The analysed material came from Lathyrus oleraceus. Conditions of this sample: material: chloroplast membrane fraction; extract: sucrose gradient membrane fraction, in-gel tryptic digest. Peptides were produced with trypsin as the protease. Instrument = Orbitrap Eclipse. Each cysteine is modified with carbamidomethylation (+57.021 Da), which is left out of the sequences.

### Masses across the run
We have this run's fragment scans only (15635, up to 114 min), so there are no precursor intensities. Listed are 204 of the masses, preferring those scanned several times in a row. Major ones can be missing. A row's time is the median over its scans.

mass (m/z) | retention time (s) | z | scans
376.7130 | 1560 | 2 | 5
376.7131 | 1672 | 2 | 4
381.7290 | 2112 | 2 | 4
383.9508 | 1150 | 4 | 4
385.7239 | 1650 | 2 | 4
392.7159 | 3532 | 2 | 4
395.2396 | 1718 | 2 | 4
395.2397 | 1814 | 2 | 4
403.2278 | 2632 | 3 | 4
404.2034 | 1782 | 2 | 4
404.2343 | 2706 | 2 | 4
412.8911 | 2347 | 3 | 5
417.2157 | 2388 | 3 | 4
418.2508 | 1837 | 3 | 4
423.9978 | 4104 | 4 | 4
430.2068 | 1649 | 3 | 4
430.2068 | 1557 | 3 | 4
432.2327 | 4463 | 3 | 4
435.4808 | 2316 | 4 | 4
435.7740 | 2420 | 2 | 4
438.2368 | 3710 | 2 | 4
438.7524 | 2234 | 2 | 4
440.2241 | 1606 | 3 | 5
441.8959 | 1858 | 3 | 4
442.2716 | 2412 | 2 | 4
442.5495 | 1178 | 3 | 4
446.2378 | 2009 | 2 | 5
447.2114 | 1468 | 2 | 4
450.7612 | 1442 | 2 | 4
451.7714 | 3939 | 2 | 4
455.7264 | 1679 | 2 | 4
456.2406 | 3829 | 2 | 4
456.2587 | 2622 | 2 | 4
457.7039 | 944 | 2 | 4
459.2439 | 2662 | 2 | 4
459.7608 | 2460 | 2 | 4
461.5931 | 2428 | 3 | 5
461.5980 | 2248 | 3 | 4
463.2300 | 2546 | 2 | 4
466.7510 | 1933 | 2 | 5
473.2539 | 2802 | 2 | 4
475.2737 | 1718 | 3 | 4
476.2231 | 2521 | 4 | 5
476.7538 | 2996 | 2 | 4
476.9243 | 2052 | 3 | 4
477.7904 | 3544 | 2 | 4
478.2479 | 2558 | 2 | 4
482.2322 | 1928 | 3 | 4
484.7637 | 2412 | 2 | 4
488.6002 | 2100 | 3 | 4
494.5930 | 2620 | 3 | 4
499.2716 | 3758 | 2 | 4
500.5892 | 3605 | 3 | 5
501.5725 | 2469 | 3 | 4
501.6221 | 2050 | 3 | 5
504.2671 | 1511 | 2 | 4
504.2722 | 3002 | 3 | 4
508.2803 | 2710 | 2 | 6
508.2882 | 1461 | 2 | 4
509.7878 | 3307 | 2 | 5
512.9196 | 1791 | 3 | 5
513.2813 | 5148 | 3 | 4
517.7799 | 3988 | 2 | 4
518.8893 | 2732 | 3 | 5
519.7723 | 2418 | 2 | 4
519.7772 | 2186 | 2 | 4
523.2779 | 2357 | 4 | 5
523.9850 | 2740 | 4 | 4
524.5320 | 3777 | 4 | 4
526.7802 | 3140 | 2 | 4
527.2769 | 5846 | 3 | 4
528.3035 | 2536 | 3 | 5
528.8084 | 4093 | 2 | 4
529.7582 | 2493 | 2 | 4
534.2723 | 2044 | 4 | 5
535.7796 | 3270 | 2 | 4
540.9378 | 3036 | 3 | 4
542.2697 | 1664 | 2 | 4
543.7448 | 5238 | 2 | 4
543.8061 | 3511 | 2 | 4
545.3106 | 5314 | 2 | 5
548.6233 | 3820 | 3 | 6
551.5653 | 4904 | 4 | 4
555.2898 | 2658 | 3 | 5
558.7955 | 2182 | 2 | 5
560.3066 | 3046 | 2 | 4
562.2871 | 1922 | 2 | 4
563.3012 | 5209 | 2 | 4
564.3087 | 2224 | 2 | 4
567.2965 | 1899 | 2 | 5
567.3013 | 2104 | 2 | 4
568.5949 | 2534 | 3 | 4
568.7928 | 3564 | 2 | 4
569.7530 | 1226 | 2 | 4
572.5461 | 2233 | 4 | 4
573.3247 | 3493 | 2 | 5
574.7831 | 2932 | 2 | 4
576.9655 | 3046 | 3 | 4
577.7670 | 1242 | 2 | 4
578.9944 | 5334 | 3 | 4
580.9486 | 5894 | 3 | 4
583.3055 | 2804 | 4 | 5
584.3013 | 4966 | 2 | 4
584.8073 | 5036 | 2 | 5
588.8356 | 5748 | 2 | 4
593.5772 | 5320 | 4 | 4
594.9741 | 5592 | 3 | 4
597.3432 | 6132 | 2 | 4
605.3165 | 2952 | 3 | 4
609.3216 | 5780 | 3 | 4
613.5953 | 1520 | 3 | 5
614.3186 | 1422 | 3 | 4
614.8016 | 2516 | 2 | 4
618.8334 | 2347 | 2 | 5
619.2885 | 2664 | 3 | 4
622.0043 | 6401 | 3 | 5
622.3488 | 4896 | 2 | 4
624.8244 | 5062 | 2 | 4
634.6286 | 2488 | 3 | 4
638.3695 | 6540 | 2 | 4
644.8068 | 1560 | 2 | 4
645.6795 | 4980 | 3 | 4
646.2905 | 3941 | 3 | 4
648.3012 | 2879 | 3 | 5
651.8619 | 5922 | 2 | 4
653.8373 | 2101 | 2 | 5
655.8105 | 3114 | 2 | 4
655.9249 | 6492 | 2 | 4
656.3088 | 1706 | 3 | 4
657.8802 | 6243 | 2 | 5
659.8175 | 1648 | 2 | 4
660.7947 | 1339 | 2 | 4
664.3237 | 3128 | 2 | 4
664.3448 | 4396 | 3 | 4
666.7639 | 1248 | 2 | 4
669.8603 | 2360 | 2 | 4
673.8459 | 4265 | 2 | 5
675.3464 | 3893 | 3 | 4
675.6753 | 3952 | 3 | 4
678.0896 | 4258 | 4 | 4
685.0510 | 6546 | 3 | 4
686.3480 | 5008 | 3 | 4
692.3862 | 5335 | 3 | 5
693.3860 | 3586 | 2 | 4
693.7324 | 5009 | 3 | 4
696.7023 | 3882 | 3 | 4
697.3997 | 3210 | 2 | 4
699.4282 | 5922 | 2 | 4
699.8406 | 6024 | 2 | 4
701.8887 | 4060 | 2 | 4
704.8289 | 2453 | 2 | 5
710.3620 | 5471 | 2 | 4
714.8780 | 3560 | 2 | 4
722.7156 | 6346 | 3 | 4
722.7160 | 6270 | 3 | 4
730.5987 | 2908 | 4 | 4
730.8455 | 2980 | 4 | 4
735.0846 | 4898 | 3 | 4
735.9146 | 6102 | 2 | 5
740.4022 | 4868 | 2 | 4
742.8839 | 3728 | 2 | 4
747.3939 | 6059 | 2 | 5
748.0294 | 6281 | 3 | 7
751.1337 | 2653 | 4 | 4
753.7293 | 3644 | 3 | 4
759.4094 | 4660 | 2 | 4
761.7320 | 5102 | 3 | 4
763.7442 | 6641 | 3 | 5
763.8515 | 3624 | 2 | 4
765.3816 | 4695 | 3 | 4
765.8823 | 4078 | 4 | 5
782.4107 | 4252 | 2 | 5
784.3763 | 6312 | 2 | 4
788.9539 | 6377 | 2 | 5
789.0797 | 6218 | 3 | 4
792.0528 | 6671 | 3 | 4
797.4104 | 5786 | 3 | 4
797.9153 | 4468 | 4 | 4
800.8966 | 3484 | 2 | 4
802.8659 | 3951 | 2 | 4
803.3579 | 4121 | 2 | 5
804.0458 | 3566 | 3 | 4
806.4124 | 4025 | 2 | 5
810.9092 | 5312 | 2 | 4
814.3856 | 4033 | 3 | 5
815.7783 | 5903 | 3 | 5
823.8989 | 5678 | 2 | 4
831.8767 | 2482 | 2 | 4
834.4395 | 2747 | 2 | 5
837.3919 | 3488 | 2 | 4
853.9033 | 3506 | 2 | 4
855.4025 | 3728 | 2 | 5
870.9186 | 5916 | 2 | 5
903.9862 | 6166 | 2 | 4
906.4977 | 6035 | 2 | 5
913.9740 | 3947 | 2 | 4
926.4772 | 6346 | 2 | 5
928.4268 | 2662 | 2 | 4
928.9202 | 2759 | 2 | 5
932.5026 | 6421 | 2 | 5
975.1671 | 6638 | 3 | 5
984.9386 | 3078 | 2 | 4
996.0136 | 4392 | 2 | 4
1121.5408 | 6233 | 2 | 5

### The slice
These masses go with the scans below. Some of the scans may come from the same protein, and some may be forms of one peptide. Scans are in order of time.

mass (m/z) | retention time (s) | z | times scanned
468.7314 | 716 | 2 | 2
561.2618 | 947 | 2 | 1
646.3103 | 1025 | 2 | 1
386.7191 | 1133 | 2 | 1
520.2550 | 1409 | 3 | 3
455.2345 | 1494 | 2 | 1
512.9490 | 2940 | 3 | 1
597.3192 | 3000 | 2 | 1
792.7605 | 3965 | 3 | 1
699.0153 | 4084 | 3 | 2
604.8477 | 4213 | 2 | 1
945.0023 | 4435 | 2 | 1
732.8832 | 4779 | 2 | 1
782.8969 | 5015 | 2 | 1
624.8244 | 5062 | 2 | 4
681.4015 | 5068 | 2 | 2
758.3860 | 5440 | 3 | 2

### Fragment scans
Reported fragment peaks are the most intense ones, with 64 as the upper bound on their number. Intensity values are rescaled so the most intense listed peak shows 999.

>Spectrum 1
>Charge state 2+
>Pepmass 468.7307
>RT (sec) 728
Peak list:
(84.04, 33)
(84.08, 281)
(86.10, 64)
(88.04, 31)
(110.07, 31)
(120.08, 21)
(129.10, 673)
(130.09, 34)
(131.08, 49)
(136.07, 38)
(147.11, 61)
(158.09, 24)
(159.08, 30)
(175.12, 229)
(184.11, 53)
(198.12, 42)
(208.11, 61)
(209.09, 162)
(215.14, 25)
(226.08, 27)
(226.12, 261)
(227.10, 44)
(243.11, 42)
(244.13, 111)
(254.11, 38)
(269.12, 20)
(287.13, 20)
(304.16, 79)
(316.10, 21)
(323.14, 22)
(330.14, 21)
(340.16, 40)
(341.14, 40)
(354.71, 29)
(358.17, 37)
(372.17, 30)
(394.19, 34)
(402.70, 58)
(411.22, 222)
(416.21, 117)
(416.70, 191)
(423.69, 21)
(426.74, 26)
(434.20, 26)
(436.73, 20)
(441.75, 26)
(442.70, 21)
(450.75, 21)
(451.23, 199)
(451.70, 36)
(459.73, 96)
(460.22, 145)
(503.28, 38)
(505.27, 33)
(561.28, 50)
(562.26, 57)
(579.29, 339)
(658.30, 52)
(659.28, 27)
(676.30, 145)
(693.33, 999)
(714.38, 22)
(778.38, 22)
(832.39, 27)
Candidate peptides:
- DKNQFER (confidence 99%)
Protein: Rhodanese-like domain-containing protein 9 (KIW84_032379, A0A9D5AYL7)
Annotated peaks: Imm-E-H2O (84.04), Imm-K-NH3 (84.08), a1 (88.04), Imm-F (120.08), y1-NH3 (158.09), y1 (175.12), b2-H2O (226.12), b2-NH3 (227.10), internal-NQ (243.11), b2 (244.13), y2-NH3 (287.13), y2 (304.16), b3-H2O (340.16), b3-NH3 (341.14), b3 (358.17), y6-NH3²⁺ (402.70), y6²⁺ (411.22), y3-NH3 (434.20), y3 (451.23), parent-H2O²⁺ (459.73), parent-NH3²⁺ (460.22), y4-H2O (561.28), y4-NH3 (562.26), y4 (579.29), y5-NH3 (676.30), y5 (693.33)

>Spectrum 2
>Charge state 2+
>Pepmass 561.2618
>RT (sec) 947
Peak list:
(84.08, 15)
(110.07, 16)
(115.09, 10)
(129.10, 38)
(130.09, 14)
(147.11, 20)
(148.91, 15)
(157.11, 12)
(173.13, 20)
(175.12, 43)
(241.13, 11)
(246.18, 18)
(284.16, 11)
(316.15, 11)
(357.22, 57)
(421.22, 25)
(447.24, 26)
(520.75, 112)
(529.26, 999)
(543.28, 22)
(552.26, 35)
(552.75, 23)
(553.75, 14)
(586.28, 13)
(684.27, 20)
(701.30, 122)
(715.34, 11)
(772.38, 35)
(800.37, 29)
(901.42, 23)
Candidate peptides:
- RWNEDVM[+15.9949]R (confidence 99%)
Protein: GYF domain-containing protein (KIW84_076767, A0A9D4VXE0)
Annotated peaks: y1-H2O (157.11), y1 (175.12), y3-CH4SO (357.22), y3 (421.22), parent-CH4SO²⁺ (529.26), parent-H2O²⁺ (552.26), parent-NH3²⁺ (552.75), b4 (586.28), b5-NH3 (684.27), b5 (701.30), y6-CH4SO (715.34), a6 (772.38), b6 (800.37), y7-CH4SO (901.42)

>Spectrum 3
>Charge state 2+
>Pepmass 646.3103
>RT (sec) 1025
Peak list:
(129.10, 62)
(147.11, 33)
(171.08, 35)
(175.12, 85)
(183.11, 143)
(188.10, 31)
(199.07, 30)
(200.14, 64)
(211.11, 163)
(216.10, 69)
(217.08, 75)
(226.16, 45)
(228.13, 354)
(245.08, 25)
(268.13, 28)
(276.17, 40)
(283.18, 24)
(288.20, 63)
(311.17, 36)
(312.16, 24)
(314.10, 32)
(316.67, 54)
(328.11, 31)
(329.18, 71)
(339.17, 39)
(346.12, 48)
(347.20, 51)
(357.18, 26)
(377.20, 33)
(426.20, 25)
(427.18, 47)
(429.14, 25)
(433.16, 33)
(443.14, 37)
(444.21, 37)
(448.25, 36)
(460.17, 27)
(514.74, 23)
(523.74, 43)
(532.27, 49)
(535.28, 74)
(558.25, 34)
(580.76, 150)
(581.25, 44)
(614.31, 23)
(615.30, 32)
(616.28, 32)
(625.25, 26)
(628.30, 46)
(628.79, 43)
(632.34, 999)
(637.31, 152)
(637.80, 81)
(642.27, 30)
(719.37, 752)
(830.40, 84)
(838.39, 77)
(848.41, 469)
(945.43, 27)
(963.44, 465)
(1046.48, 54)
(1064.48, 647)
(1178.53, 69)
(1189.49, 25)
Candidate peptides:
- LNTDESPSTATR (confidence 99%)
Protein: Thioredoxin domain-containing protein (KIW84_056821, A0A9D4X1I9)
Annotated peaks: y1 (175.12), internal-NT-CO (188.10), internal-TD-H2O (199.07), a2 (200.14), b2-NH3 (211.11), internal-NT (216.10), internal-TD (217.08), b2 (228.13), internal-DE (245.08), y2 (276.17), b3-H2O (311.17), b3-NH3 (312.16), y6²⁺ (316.67), internal-TDE-H2O (328.11), b3 (329.18), internal-TDE (346.12), y3 (347.20), internal-PSTA (357.18), b4-H2O (426.20), b4-NH3 (427.18), internal-TDES (433.16), b4 (444.21), y4 (448.25), internal-NTDE (460.17), y10-H2O²⁺ (523.74), y5 (535.28), y11-H2O²⁺ (580.76), y11-NH3²⁺ (581.25), y6-NH3 (615.30), y6 (632.34), parent-NH3²⁺ (637.80), b6-H2O (642.27), y7 (719.37), y8-H2O (830.40), y8 (848.41), y9 (963.44), y10-H2O (1046.48), y10 (1064.48), y11 (1178.53)

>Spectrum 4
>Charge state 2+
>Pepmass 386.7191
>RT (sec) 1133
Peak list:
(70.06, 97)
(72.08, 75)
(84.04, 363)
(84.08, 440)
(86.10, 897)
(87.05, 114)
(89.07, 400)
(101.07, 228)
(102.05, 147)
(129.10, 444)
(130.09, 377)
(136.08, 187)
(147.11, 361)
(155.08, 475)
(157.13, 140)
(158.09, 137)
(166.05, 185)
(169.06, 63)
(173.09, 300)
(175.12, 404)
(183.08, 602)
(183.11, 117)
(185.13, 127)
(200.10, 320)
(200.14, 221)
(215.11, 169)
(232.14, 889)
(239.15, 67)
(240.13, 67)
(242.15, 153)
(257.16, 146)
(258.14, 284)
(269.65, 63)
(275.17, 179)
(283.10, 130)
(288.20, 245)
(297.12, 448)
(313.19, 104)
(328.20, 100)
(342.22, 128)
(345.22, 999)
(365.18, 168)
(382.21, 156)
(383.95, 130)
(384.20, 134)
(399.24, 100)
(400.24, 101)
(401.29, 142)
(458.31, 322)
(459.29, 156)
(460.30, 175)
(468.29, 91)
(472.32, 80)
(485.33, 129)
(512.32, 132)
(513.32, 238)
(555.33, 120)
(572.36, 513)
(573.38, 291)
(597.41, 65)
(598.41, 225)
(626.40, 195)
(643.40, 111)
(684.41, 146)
Candidate peptides:
- EANIIGR (confidence 99%)
Protein: RCK N-terminal domain-containing protein (KIW84_063574, A0A9D4W978)
Annotated peaks: Imm-E-H2O (84.04), Imm-L/I (86.10), Imm-N (87.05), a1 (102.05), y1-NH3 (158.09), a2 (173.09), y1 (175.12), b2-H2O (183.08), y2-NH3 (215.11), y2 (232.14), b3-H2O (297.12), y3-NH3 (328.20), y3 (345.22), y4 (458.31), y5-NH3 (555.33), y5 (572.36)

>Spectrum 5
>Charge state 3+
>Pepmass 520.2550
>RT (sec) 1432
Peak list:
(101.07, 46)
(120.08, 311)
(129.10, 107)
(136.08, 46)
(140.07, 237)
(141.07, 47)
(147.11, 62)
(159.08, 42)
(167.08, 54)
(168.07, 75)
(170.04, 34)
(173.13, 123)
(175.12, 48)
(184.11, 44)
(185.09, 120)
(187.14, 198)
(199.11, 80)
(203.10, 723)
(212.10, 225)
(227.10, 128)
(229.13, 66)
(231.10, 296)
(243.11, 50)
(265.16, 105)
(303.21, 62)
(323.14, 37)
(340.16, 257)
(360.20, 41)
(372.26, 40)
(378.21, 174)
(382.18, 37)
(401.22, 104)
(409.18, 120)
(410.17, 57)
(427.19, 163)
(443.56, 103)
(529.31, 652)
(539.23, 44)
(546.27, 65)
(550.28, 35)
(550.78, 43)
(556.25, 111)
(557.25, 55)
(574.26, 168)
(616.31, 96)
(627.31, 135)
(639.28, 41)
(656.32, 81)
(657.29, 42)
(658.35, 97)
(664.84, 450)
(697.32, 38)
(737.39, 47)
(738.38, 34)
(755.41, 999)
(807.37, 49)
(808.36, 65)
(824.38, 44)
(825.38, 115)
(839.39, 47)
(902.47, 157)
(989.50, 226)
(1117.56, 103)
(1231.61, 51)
Candidate peptides: none found

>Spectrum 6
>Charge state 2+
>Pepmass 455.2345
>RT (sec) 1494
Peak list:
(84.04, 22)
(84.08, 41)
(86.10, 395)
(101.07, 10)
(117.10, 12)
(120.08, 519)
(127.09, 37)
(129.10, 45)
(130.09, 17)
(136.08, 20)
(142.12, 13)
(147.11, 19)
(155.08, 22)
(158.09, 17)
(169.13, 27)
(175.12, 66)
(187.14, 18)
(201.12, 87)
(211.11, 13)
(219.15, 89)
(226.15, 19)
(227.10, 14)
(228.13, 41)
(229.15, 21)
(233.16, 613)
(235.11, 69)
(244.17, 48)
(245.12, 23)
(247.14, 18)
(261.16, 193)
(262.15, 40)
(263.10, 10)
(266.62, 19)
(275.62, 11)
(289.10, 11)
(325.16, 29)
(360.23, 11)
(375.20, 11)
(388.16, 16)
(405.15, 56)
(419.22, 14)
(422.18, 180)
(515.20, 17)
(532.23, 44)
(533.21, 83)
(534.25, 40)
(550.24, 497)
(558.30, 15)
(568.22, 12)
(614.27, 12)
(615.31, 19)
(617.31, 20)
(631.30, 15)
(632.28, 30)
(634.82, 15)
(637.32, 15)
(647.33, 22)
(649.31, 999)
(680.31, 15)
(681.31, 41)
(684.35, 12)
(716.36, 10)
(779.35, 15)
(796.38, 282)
Candidate peptides:
- LFVQCSR (confidence 99%)
Protein: RCK N-terminal domain-containing protein (KIW84_063574, A0A9D4W978)
Annotated peaks: Imm-Q-NH3 (84.04), Imm-L/I (86.10), Imm-Q (101.07), Imm-F (120.08), y1-NH3 (158.09), y1 (175.12), internal-FV-CO (219.15), internal-VQ (228.13), a2 (233.16), y2-NH3 (245.12), internal-FV (247.14), b2 (261.16), y2 (262.15), y4-H2O²⁺ (266.62), y4²⁺ (275.62), internal-QC (289.10), y5²⁺ (325.16), b3 (360.23), internal-FVQ (375.20), internal-VQC (388.16), y3-NH3 (405.15), y3 (422.18), y4-H2O (532.23), y4-NH3 (533.21), y4 (550.24), y5-NH3 (632.28), y5 (649.31), y6-NH3 (779.35), y6 (796.38)

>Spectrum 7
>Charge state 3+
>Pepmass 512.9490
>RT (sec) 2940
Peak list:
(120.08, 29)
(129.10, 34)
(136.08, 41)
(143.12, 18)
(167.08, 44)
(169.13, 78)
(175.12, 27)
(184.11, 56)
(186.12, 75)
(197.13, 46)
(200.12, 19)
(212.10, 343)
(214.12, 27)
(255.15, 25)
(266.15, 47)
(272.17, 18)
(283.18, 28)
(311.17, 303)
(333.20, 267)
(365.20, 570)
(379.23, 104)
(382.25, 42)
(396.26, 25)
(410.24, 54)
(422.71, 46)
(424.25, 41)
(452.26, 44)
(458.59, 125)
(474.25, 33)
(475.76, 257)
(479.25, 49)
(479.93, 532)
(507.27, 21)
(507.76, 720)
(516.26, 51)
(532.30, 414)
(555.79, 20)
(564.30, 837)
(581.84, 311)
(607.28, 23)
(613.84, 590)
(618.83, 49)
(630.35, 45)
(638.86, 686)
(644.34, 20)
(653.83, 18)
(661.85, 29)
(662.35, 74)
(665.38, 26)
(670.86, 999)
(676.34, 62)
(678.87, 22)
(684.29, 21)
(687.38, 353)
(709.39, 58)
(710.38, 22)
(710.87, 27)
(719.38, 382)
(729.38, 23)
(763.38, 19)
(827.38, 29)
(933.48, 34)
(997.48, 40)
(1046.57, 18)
Candidate peptides:
- VPNVIGLDGRPM[+15.9949]PR (confidence 99%)
Protein: GYF domain-containing protein (KIW84_076767, A0A9D4VXE0)
Annotated peaks: a2 (169.13), y1 (175.12), internal-PN-CO (184.11), internal-NV-CO (186.12), b2 (197.13), internal-PN (212.10), internal-NV (214.12), y2-NH3 (255.15), y2 (272.17), a3 (283.18), b3 (311.17), y6-CH4SO²⁺ (333.20), y6²⁺ (365.20), a4 (382.25), b4 (410.24), y7²⁺ (422.71), internal-PNVI (424.25), y4-CH4SO (452.26), y9-CH4SO²⁺ (475.76), y8²⁺ (479.25), y13³⁺ (479.93), parent-NH3³⁺ (507.27), y9²⁺ (507.76), y4 (516.26), y10-CH4SO²⁺ (532.30), y10-NH3²⁺ (555.79), y10²⁺ (564.30), y11-CH4SO²⁺ (581.84), y11²⁺ (613.84), y12-CH4SO²⁺ (638.86), y12-H2O²⁺ (661.85), y12-NH3²⁺ (662.35), y6-CH4SO (665.38), y12²⁺ (670.86), y13-CH4SO²⁺ (687.38), y13-H2O²⁺ (710.38), y13-NH3²⁺ (710.87), y13²⁺ (719.38), y6 (729.38), y7-NH3 (827.38), y9-NH3 (997.48)

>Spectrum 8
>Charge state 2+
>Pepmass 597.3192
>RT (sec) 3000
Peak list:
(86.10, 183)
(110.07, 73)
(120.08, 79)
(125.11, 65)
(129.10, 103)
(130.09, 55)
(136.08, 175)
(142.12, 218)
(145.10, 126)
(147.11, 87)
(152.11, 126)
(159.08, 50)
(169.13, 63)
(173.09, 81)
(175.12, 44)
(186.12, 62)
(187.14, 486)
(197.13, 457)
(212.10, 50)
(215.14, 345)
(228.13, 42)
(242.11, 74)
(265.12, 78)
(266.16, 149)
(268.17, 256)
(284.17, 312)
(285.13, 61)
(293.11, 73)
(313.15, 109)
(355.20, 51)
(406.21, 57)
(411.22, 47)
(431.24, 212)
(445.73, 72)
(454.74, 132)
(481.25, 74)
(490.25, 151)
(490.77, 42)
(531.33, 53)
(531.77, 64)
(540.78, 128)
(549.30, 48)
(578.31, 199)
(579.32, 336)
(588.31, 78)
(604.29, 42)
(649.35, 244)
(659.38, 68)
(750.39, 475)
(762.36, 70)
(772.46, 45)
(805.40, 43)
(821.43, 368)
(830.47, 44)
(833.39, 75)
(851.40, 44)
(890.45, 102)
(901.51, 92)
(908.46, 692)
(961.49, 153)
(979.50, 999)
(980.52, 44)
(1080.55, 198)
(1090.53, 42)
Candidate peptides:
- LTASATAFFHK (confidence 99%)
Protein: GYF domain-containing protein (KIW84_076767, A0A9D4VXE0)
Annotated peaks: Imm-L/I (86.10), Imm-H (110.07), Imm-F (120.08), y1-H2O (129.10), y1-NH3 (130.09), internal-TA-CO (145.10), y1 (147.11), internal-AS (159.08), internal-TA (173.09), a2 (187.14), b2-H2O (197.13), b2 (215.14), y2-H2O (266.16), b3-H2O (268.17), y2 (284.17), internal-FH (285.13), b4-H2O (355.20), y7²⁺ (411.22), y3 (431.24), y8-H2O²⁺ (445.73), y8²⁺ (454.74), y9-H2O²⁺ (481.25), y9²⁺ (490.25), y10-H2O²⁺ (531.77), y10²⁺ (540.78), y4 (578.31), parent-H2O²⁺ (588.31), y5 (649.35), y6 (750.39), y7 (821.43), y8-H2O (890.45), y8 (908.46), y9-H2O (961.49), y9 (979.50), y10 (1080.55)

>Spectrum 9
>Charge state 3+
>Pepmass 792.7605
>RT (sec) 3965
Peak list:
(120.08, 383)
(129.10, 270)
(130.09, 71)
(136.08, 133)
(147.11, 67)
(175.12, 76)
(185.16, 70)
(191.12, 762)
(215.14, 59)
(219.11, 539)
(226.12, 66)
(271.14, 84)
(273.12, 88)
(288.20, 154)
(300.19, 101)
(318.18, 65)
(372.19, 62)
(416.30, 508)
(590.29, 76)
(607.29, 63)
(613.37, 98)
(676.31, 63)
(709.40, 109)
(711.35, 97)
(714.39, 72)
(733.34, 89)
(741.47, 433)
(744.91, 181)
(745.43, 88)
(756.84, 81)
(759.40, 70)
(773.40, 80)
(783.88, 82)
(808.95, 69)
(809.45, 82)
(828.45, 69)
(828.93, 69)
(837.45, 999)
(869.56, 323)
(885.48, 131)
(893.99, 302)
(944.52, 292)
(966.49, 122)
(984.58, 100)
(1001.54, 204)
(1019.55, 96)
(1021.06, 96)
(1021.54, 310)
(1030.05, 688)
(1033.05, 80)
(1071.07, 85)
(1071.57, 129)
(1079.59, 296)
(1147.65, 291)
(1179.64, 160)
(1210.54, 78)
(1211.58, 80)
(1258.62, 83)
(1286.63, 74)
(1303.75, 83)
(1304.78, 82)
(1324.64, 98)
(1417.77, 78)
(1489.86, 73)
Candidate peptides:
- AFVGNTIGQANGVYDKPLDLRK (confidence 99%)
Protein: Thylakoid lumenal 17.4 kDa protein (KIW84_052352, A0A9D4WPU8)
Annotated peaks: Imm-F (120.08), y1-H2O (129.10), y1-NH3 (130.09), Imm-Y (136.08), y1 (147.11), a2 (191.12), internal-TI (215.14), b2 (219.11), internal-VGN (271.14), internal-GNT (273.12), b3 (318.18), internal-VGNT (372.19), y3 (416.30), b6 (590.29), y12²⁺ (709.40), y6 (741.47), y13²⁺ (744.91), y14²⁺ (808.95), y14²⁺ isotope (809.45), y15-H2O²⁺ (828.45), y15-NH3²⁺ (828.93), y15²⁺ (837.45), y7 (869.56), y16-NH3²⁺ (885.48), y16²⁺ (893.99), y17²⁺ (944.52), y8 (984.58), y18²⁺ (1001.54), y19-H2O²⁺ (1021.06), y19-NH3²⁺ (1021.54), y19²⁺ (1030.05), y20-NH3²⁺ (1071.07), y20-NH3²⁺ isotope (1071.57), y20²⁺ (1079.59), y9 (1147.65), y11 (1303.75), y12 (1417.77)

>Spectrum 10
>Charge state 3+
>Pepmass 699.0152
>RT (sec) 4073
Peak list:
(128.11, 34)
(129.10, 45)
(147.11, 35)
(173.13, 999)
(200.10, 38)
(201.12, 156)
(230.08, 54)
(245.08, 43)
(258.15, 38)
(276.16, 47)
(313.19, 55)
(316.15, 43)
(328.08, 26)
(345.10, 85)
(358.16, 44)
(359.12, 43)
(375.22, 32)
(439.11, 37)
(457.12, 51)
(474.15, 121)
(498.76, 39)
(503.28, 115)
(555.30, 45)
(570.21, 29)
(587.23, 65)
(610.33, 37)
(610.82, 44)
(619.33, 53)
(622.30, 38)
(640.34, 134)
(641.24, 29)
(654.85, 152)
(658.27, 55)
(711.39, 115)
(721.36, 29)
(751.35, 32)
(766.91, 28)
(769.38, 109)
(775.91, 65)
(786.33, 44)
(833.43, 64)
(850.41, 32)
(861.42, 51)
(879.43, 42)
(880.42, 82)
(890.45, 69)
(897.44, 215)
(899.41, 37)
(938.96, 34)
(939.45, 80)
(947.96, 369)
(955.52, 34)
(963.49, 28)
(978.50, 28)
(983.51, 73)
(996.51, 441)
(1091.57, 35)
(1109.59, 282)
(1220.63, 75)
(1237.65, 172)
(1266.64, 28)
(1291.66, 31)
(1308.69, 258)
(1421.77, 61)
Candidate peptides:
- TVDNDELAQIVQEHGAVEK (confidence 99%)
Protein: Small ribosomal subunit protein cS22 (KIW84_055717, A0A9D4WWD3)
Annotated peaks: y1-H2O (129.10), y1 (147.11), a2 (173.13), internal-AQ (200.10), b2 (201.12), internal-DN (230.08), internal-DE (245.08), y2-H2O (258.15), y2 (276.16), internal-LAQ (313.19), b3 (316.15), internal-DND (345.10), internal-DEL (358.16), internal-NDE (359.12), y3 (375.22), internal-DNDE (474.15), y9²⁺ (498.76), y5 (503.28), y10²⁺ (555.30), y11-H2O²⁺ (610.33), y11-NH3²⁺ (610.82), y11²⁺ (619.33), y6 (640.34), y12²⁺ (654.85), y13²⁺ (711.39), y14-H2O²⁺ (766.91), y7 (769.38), y14²⁺ (775.91), y15²⁺ (833.43), y8-H2O (879.43), y8-NH3 (880.42), y16²⁺ (890.45), y8 (897.44), y17-H2O²⁺ (938.96), y17-NH3²⁺ (939.45), y17²⁺ (947.96), y9-H2O (978.50), y9 (996.51), y10 (1109.59), y11-NH3 (1220.63), y11 (1237.65), y12-NH3 (1291.66), y12 (1308.69), y13 (1421.77)

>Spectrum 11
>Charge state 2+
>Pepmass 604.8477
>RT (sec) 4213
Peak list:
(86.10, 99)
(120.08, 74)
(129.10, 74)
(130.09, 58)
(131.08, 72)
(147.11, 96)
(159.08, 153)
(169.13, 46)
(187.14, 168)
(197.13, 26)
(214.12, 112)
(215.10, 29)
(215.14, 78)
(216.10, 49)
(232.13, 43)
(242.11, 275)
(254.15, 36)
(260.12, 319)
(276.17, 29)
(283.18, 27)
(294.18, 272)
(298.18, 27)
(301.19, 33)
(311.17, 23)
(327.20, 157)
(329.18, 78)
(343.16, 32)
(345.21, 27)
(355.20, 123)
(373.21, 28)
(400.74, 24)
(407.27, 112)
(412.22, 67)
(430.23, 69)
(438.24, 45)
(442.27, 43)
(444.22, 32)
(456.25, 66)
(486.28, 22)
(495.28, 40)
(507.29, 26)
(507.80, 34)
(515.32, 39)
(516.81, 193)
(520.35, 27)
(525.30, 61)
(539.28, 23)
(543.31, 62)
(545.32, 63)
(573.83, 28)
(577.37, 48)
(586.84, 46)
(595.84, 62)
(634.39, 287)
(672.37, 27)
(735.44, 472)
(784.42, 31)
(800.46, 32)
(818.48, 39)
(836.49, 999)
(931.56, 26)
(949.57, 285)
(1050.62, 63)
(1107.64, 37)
Candidate peptides:
- TGTLTTGGLIFK (confidence 99%)
Protein: Cadmium/zinc-transporting ATPase hma1 (KIW84_042571, A0A9D4XBI5)
Annotated peaks: Imm-L/I (86.10), Imm-F (120.08), y1-H2O (129.10), y1-NH3 (130.09), a2 (131.08), y1 (147.11), b2 (159.08), internal-TL-CO (187.14), internal-TL-H2O (197.13), internal-TL (215.14), internal-TGG (216.10), a3 (232.13), b3-H2O (242.11), b3 (260.12), y2-H2O (276.17), y2 (294.18), internal-TGGL (329.18), a4 (345.21), b4-H2O (355.20), b4 (373.21), y3 (407.27), b5-H2O (456.25), y10-H2O²⁺ (516.81), y4 (520.35), y11-H2O²⁺ (545.32), y5 (577.37), parent-H2O²⁺ (595.84), y6 (634.39), y7 (735.44), b9-H2O (784.42), y8-H2O (818.48), y8 (836.49), y9-H2O (931.56), y9 (949.57), y10 (1050.62), y11 (1107.64)

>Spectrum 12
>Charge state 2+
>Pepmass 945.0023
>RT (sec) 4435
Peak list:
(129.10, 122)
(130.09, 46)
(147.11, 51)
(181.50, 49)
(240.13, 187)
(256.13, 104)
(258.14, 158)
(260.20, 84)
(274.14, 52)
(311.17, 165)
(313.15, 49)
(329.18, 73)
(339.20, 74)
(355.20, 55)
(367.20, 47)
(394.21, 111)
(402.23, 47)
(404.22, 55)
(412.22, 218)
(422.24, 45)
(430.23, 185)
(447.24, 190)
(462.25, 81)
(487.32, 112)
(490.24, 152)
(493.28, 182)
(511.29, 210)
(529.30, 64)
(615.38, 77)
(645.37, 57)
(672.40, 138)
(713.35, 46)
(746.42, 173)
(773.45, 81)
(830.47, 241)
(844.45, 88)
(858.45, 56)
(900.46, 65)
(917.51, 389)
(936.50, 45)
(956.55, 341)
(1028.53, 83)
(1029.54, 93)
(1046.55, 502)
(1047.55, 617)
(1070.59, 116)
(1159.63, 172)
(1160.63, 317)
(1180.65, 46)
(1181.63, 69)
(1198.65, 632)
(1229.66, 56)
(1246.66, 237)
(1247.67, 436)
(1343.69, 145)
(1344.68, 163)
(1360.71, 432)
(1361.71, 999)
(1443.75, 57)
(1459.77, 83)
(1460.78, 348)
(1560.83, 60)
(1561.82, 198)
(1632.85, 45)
Candidate peptides:
- GVTATVNSIESGTGGANLLK (confidence 99%)
Protein: Cadmium/zinc-transporting ATPase hma1 (KIW84_042571, A0A9D4XBI5)
Annotated peaks: a2 (129.10), y1-NH3 (130.09), y1 (147.11), b3-H2O (240.13), internal-TAT-H2O (256.13), b3 (258.14), y2 (260.20), internal-TAT (274.14), b4-H2O (311.17), b4 (329.18), b5-H2O (412.22), b5 (430.23), y4 (487.32), b6-H2O (511.29), b6 (529.30), y6 (615.38), y7 (672.40), y8 (773.45), y9 (830.47), y18-NH3²⁺ (858.45), y10 (917.51), y11-H2O (1028.53), y11-H2O isotope (1029.54), y11 (1046.55), y11 isotope (1047.55), y12 (1159.63), y13 (1246.66), y14-NH3 (1343.69), y14-NH3 isotope (1344.68), y14 (1360.71), y15 (1459.77), y16 (1560.83)

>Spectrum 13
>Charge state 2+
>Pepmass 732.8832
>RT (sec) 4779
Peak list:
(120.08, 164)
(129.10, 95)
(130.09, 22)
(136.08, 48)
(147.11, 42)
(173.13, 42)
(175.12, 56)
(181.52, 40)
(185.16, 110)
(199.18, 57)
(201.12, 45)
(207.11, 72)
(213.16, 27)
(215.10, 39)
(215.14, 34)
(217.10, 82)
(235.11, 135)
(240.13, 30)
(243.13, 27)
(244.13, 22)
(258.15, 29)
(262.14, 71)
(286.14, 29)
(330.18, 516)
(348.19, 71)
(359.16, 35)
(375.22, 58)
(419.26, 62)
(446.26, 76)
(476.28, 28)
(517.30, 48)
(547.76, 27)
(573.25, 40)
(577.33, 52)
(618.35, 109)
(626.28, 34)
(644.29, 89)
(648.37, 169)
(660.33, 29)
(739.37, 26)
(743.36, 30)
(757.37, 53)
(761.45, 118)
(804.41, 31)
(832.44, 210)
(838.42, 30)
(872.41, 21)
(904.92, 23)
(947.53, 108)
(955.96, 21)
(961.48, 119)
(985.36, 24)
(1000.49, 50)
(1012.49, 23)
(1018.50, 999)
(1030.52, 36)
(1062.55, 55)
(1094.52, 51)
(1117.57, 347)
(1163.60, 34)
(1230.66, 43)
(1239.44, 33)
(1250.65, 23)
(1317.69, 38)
Candidate peptides:
- FSLVGEVDTAAIDK (confidence 99%)
Protein: Uncharacterized protein (KIW84_043896, A0A9D4XIS5)
Annotated peaks: Imm-F (120.08), y1-H2O (129.10), y1-NH3 (130.09), y1 (147.11), internal-SL-CO (173.13), internal-LV-CO (185.16), internal-SL (201.12), a2 (207.11), internal-LV (213.16), b2-H2O (217.10), b2 (235.11), y2-H2O (244.13), y2 (262.14), internal-VGE (286.14), b3-H2O (330.18), b3 (348.19), internal-DTAA (359.16), y3 (375.22), y4 (446.26), y5 (517.30), y6 (618.35), y8 (832.44), y9 (961.48), y10-H2O (1000.49), y10 (1018.50), y11 (1117.57), y12 (1230.66), y13 (1317.69)
Probable second peptide in the scan: VDSTDWIATSLTR (2+), giving y1 (175.12), b2 (215.10), y4 (476.28), y5 (577.33), y6 (648.37), y7 (761.45), y8 (947.53), y9 (1062.55), y10 (1163.60)

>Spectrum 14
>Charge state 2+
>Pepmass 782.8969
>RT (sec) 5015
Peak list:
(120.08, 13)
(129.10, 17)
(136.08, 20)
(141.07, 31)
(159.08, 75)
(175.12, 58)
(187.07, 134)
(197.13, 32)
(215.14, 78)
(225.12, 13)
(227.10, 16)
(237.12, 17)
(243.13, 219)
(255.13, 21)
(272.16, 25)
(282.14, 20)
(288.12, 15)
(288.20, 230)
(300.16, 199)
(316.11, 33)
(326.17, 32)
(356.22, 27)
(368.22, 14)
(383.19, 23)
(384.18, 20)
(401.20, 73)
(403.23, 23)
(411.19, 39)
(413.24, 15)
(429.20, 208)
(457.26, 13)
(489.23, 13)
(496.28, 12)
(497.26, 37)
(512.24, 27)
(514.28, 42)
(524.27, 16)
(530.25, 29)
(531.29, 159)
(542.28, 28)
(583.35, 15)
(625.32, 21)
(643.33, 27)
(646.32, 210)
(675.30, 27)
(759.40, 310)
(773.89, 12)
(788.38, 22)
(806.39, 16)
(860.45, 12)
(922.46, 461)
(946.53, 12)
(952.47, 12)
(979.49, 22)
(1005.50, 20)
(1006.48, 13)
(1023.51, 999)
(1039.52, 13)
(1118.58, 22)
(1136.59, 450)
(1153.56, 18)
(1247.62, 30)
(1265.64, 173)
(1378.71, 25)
Candidate peptides:
- GELEITYLDQDLR (confidence 99%)
Protein: Plastid-lipid-associated protein 4 (KIW84_015813, A0A9D5BRU3)
Annotated peaks: Imm-Y (136.08), a2 (159.08), y1 (175.12), b2 (187.07), internal-IT-H2O (197.13), internal-IT (215.14), internal-EL-H2O (225.12), internal-EL (243.13), a3 (272.16), b3-H2O (282.14), y2 (288.20), b3 (300.16), internal-LEI (356.22), a4 (401.20), y3 (403.23), b4-H2O (411.19), b4 (429.20), internal-LEIT (457.26), b5-H2O (524.27), y4 (531.29), b5 (542.28), b6-H2O (625.32), b6 (643.33), y5 (646.32), y6 (759.40), parent-H2O²⁺ (773.89), b7-H2O (788.38), b7 (806.39), y7 (922.46), y8-H2O (1005.50), y8-NH3 (1006.48), y8 (1023.51), y9-H2O (1118.58), y9 (1136.59), y10-H2O (1247.62), y10 (1265.64), y11 (1378.71)

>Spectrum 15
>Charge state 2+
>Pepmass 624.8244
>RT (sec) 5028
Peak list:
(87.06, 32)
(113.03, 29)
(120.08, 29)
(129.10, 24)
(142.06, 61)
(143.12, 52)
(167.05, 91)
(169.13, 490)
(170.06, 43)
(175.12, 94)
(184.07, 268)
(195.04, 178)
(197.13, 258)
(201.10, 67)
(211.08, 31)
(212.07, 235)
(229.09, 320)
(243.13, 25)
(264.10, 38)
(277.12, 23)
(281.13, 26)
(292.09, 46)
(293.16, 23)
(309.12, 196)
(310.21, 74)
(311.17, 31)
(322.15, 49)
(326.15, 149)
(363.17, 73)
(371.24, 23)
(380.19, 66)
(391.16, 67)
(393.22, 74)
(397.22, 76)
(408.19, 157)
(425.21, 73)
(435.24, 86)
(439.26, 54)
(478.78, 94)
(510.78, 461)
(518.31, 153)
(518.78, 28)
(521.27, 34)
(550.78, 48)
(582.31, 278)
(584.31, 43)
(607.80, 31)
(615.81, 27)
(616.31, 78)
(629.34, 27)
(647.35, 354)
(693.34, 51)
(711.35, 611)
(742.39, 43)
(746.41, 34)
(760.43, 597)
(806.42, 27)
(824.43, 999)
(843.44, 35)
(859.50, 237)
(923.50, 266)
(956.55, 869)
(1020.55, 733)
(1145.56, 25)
Candidate peptides:
- NNPVIEFLM[+15.9949]R (confidence 99%)
Protein: GYF domain-containing protein (KIW84_076767, A0A9D4VXE0)
Annotated peaks: a1 (87.06), Imm-F (120.08), internal-PV-CO (169.13), y1 (175.12), internal-PV (197.13), a2 (201.10), b2-H2O (211.08), b2-NH3 (212.07), b2 (229.09), internal-IE (243.13), internal-EF (277.12), b3-NH3 (309.12), internal-PVI (310.21), internal-NPV (311.17), y2 (322.15), b3 (326.15), y3-CH4SO (371.24), a4 (397.22), b4-NH3 (408.19), b4 (425.21), y3 (435.24), internal-PVIE (439.26), y8-CH4SO²⁺ (478.78), y8²⁺ (510.78), y4-CH4SO (518.31), b5-NH3 (521.27), y4 (582.31), parent-H2O²⁺ (615.81), parent-NH3²⁺ (616.31), y5-CH4SO (647.35), y5-H2O (693.34), y5 (711.35), y6-CH4SO (760.43), y6-H2O (806.42), y6 (824.43), y7-CH4SO (859.50), y7 (923.50), y8-CH4SO (956.55), y8 (1020.55)

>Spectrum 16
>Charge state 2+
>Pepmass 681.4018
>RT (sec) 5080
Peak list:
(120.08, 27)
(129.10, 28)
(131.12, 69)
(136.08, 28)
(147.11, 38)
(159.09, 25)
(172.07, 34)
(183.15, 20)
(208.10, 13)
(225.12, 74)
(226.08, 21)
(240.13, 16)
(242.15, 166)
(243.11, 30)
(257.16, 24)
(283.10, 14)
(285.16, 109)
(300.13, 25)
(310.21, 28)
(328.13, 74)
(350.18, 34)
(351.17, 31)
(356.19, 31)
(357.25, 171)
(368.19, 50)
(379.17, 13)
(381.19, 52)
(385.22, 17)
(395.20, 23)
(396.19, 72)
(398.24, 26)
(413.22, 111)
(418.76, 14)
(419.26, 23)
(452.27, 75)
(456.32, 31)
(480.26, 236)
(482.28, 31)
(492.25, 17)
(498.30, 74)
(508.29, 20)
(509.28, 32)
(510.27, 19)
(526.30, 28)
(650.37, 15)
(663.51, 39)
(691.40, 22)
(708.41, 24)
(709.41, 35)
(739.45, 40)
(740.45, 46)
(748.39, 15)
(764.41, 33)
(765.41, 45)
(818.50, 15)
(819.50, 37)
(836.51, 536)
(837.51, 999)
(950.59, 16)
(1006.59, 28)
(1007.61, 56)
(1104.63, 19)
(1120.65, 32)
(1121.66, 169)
Candidate peptides:
- LQNGIPPWVPLK (confidence 99%)
Protein: GYF domain-containing protein (KIW84_076767, A0A9D4VXE0)
Annotated peaks: y1-H2O (129.10), y1 (147.11), Imm-W (159.09), b2-NH3 (225.12), b2 (242.15), internal-NGI (285.16), internal-QNG (300.13), internal-VPL (310.21), b3 (356.19), y3 (357.25), internal-PPW (381.19), a4 (385.22), b4-H2O (395.20), b4-NH3 (396.19), b4 (413.22), y7²⁺ (418.76), y4 (456.32), internal-PPWV (480.26), a5 (498.30), b5-H2O (508.29), b5-NH3 (509.28), b5 (526.30), y6 (739.45), y7 (836.51), y10 (1120.65)

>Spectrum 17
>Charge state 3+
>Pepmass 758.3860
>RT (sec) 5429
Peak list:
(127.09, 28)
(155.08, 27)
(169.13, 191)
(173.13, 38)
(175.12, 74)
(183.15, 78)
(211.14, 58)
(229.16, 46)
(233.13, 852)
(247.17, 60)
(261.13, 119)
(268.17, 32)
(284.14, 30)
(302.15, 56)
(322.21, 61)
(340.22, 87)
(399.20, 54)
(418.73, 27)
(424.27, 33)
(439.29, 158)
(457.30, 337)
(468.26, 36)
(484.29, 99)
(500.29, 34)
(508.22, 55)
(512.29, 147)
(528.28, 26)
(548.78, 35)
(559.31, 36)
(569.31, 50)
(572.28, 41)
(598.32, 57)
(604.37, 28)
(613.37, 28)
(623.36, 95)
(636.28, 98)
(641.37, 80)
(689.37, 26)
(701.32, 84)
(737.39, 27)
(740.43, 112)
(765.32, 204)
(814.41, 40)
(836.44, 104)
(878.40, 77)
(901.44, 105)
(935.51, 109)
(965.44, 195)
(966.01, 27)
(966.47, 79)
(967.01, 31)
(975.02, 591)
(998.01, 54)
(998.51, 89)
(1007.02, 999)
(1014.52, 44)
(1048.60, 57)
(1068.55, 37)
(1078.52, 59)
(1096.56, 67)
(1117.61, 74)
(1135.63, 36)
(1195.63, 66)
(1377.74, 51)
Candidate peptides:
- M[+15.9949]IPGLRPWEVLSIEQAM[+15.9949]DR (confidence 99%)
Protein: GYF domain-containing protein (KIW84_076767, A0A9D4VXE0)
Annotated peaks: internal-PG-CO (127.09), internal-PG (155.08), y1 (175.12), internal-IP-CO (183.15), internal-IP (211.14), a2 (233.13), b2 (261.13), internal-IPG (268.17), internal-PW (284.14), internal-PGLR (424.27), a5 (500.29), y4 (508.22), b5 (528.28), b9²⁺ (548.78), y5-CH4SO (572.28), b10²⁺ (598.32), y5 (636.28), b12-H2O²⁺ (689.37), y6-CH4SO (701.32), y6 (765.32), y7-CH4SO (814.41), y7 (878.40), y8-CH4SO (901.44), y8 (965.44), y17-CH4SO²⁺ (975.02), y17-H2O²⁺ (998.01), y17-NH3²⁺ (998.51), y17²⁺ (1007.02), y9-CH4SO (1014.52), y9 (1078.52), b9 (1096.56), b10 (1195.63), b12-H2O (1377.74)

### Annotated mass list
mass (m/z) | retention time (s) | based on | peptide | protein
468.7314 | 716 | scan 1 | DKNQFER | Rhodanese-like domain-containing protein 9 (A0A9D5AYL7)
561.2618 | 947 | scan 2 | RWNEDVM[+15.9949]R | GYF domain-containing protein (A0A9D4VXE0)
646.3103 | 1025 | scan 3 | LNTDESPSTATR | Thioredoxin domain-containing protein (A0A9D4X1I9)
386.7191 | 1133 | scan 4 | EANIIGR | RCK N-terminal domain-containing protein (A0A9D4W978)
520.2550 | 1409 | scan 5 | not assigned | -
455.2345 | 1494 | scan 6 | LFVQCSR | RCK N-terminal domain-containing protein (A0A9D4W978)
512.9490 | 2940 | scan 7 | VPNVIGLDGRPM[+15.9949]PR | GYF domain-containing protein (A0A9D4VXE0)
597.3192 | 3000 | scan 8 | LTASATAFFHK | GYF domain-containing protein (A0A9D4VXE0)
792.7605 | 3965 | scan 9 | AFVGNTIGQANGVYDKPLDLRK | Thylakoid lumenal 17.4 kDa protein (A0A9D4WPU8)
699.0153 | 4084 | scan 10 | TVDNDELAQIVQEHGAVEK | Small ribosomal subunit protein cS22 (A0A9D4WWD3)
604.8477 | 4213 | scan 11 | TGTLTTGGLIFK | Cadmium/zinc-transporting ATPase hma1 (A0A9D4XBI5)
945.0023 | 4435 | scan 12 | GVTATVNSIESGTGGANLLK | Cadmium/zinc-transporting ATPase hma1 (A0A9D4XBI5)
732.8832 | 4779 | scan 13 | FSLVGEVDTAAIDK | Uncharacterized protein (A0A9D4XIS5)
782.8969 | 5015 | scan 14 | GELEITYLDQDLR | Plastid-lipid-associated protein 4 (A0A9D5BRU3)
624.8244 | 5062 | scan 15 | NNPVIEFLM[+15.9949]R | GYF domain-containing protein (A0A9D4VXE0)
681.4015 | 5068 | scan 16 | LQNGIPPWVPLK | GYF domain-containing protein (A0A9D4VXE0)
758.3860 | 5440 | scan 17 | M[+15.9949]IPGLRPWEVLSIEQAM[+15.9949]DR | GYF domain-containing protein (A0A9D4VXE0)

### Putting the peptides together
- Scans 2, 7, 8, 15, 16 and 17: 6 peptides of GYF domain-containing protein (KIW84_076767, A0A9D4VXE0). These scans cover residues 158-167, 198-211, 334-356, 432-450 and 474-481 of its 544 residues.
- Scans 4 and 6: 2 peptides of RCK N-terminal domain-containing protein (KIW84_063574, A0A9D4W978). These scans cover residues 444-450 and 632-638 of its 850 residues.
- Scans 11 and 12: 2 peptides of Cadmium/zinc-transporting ATPase hma1 (KIW84_042571, A0A9D4XBI5). These scans cover residues 456-467 and 539-558 of its 827 residues.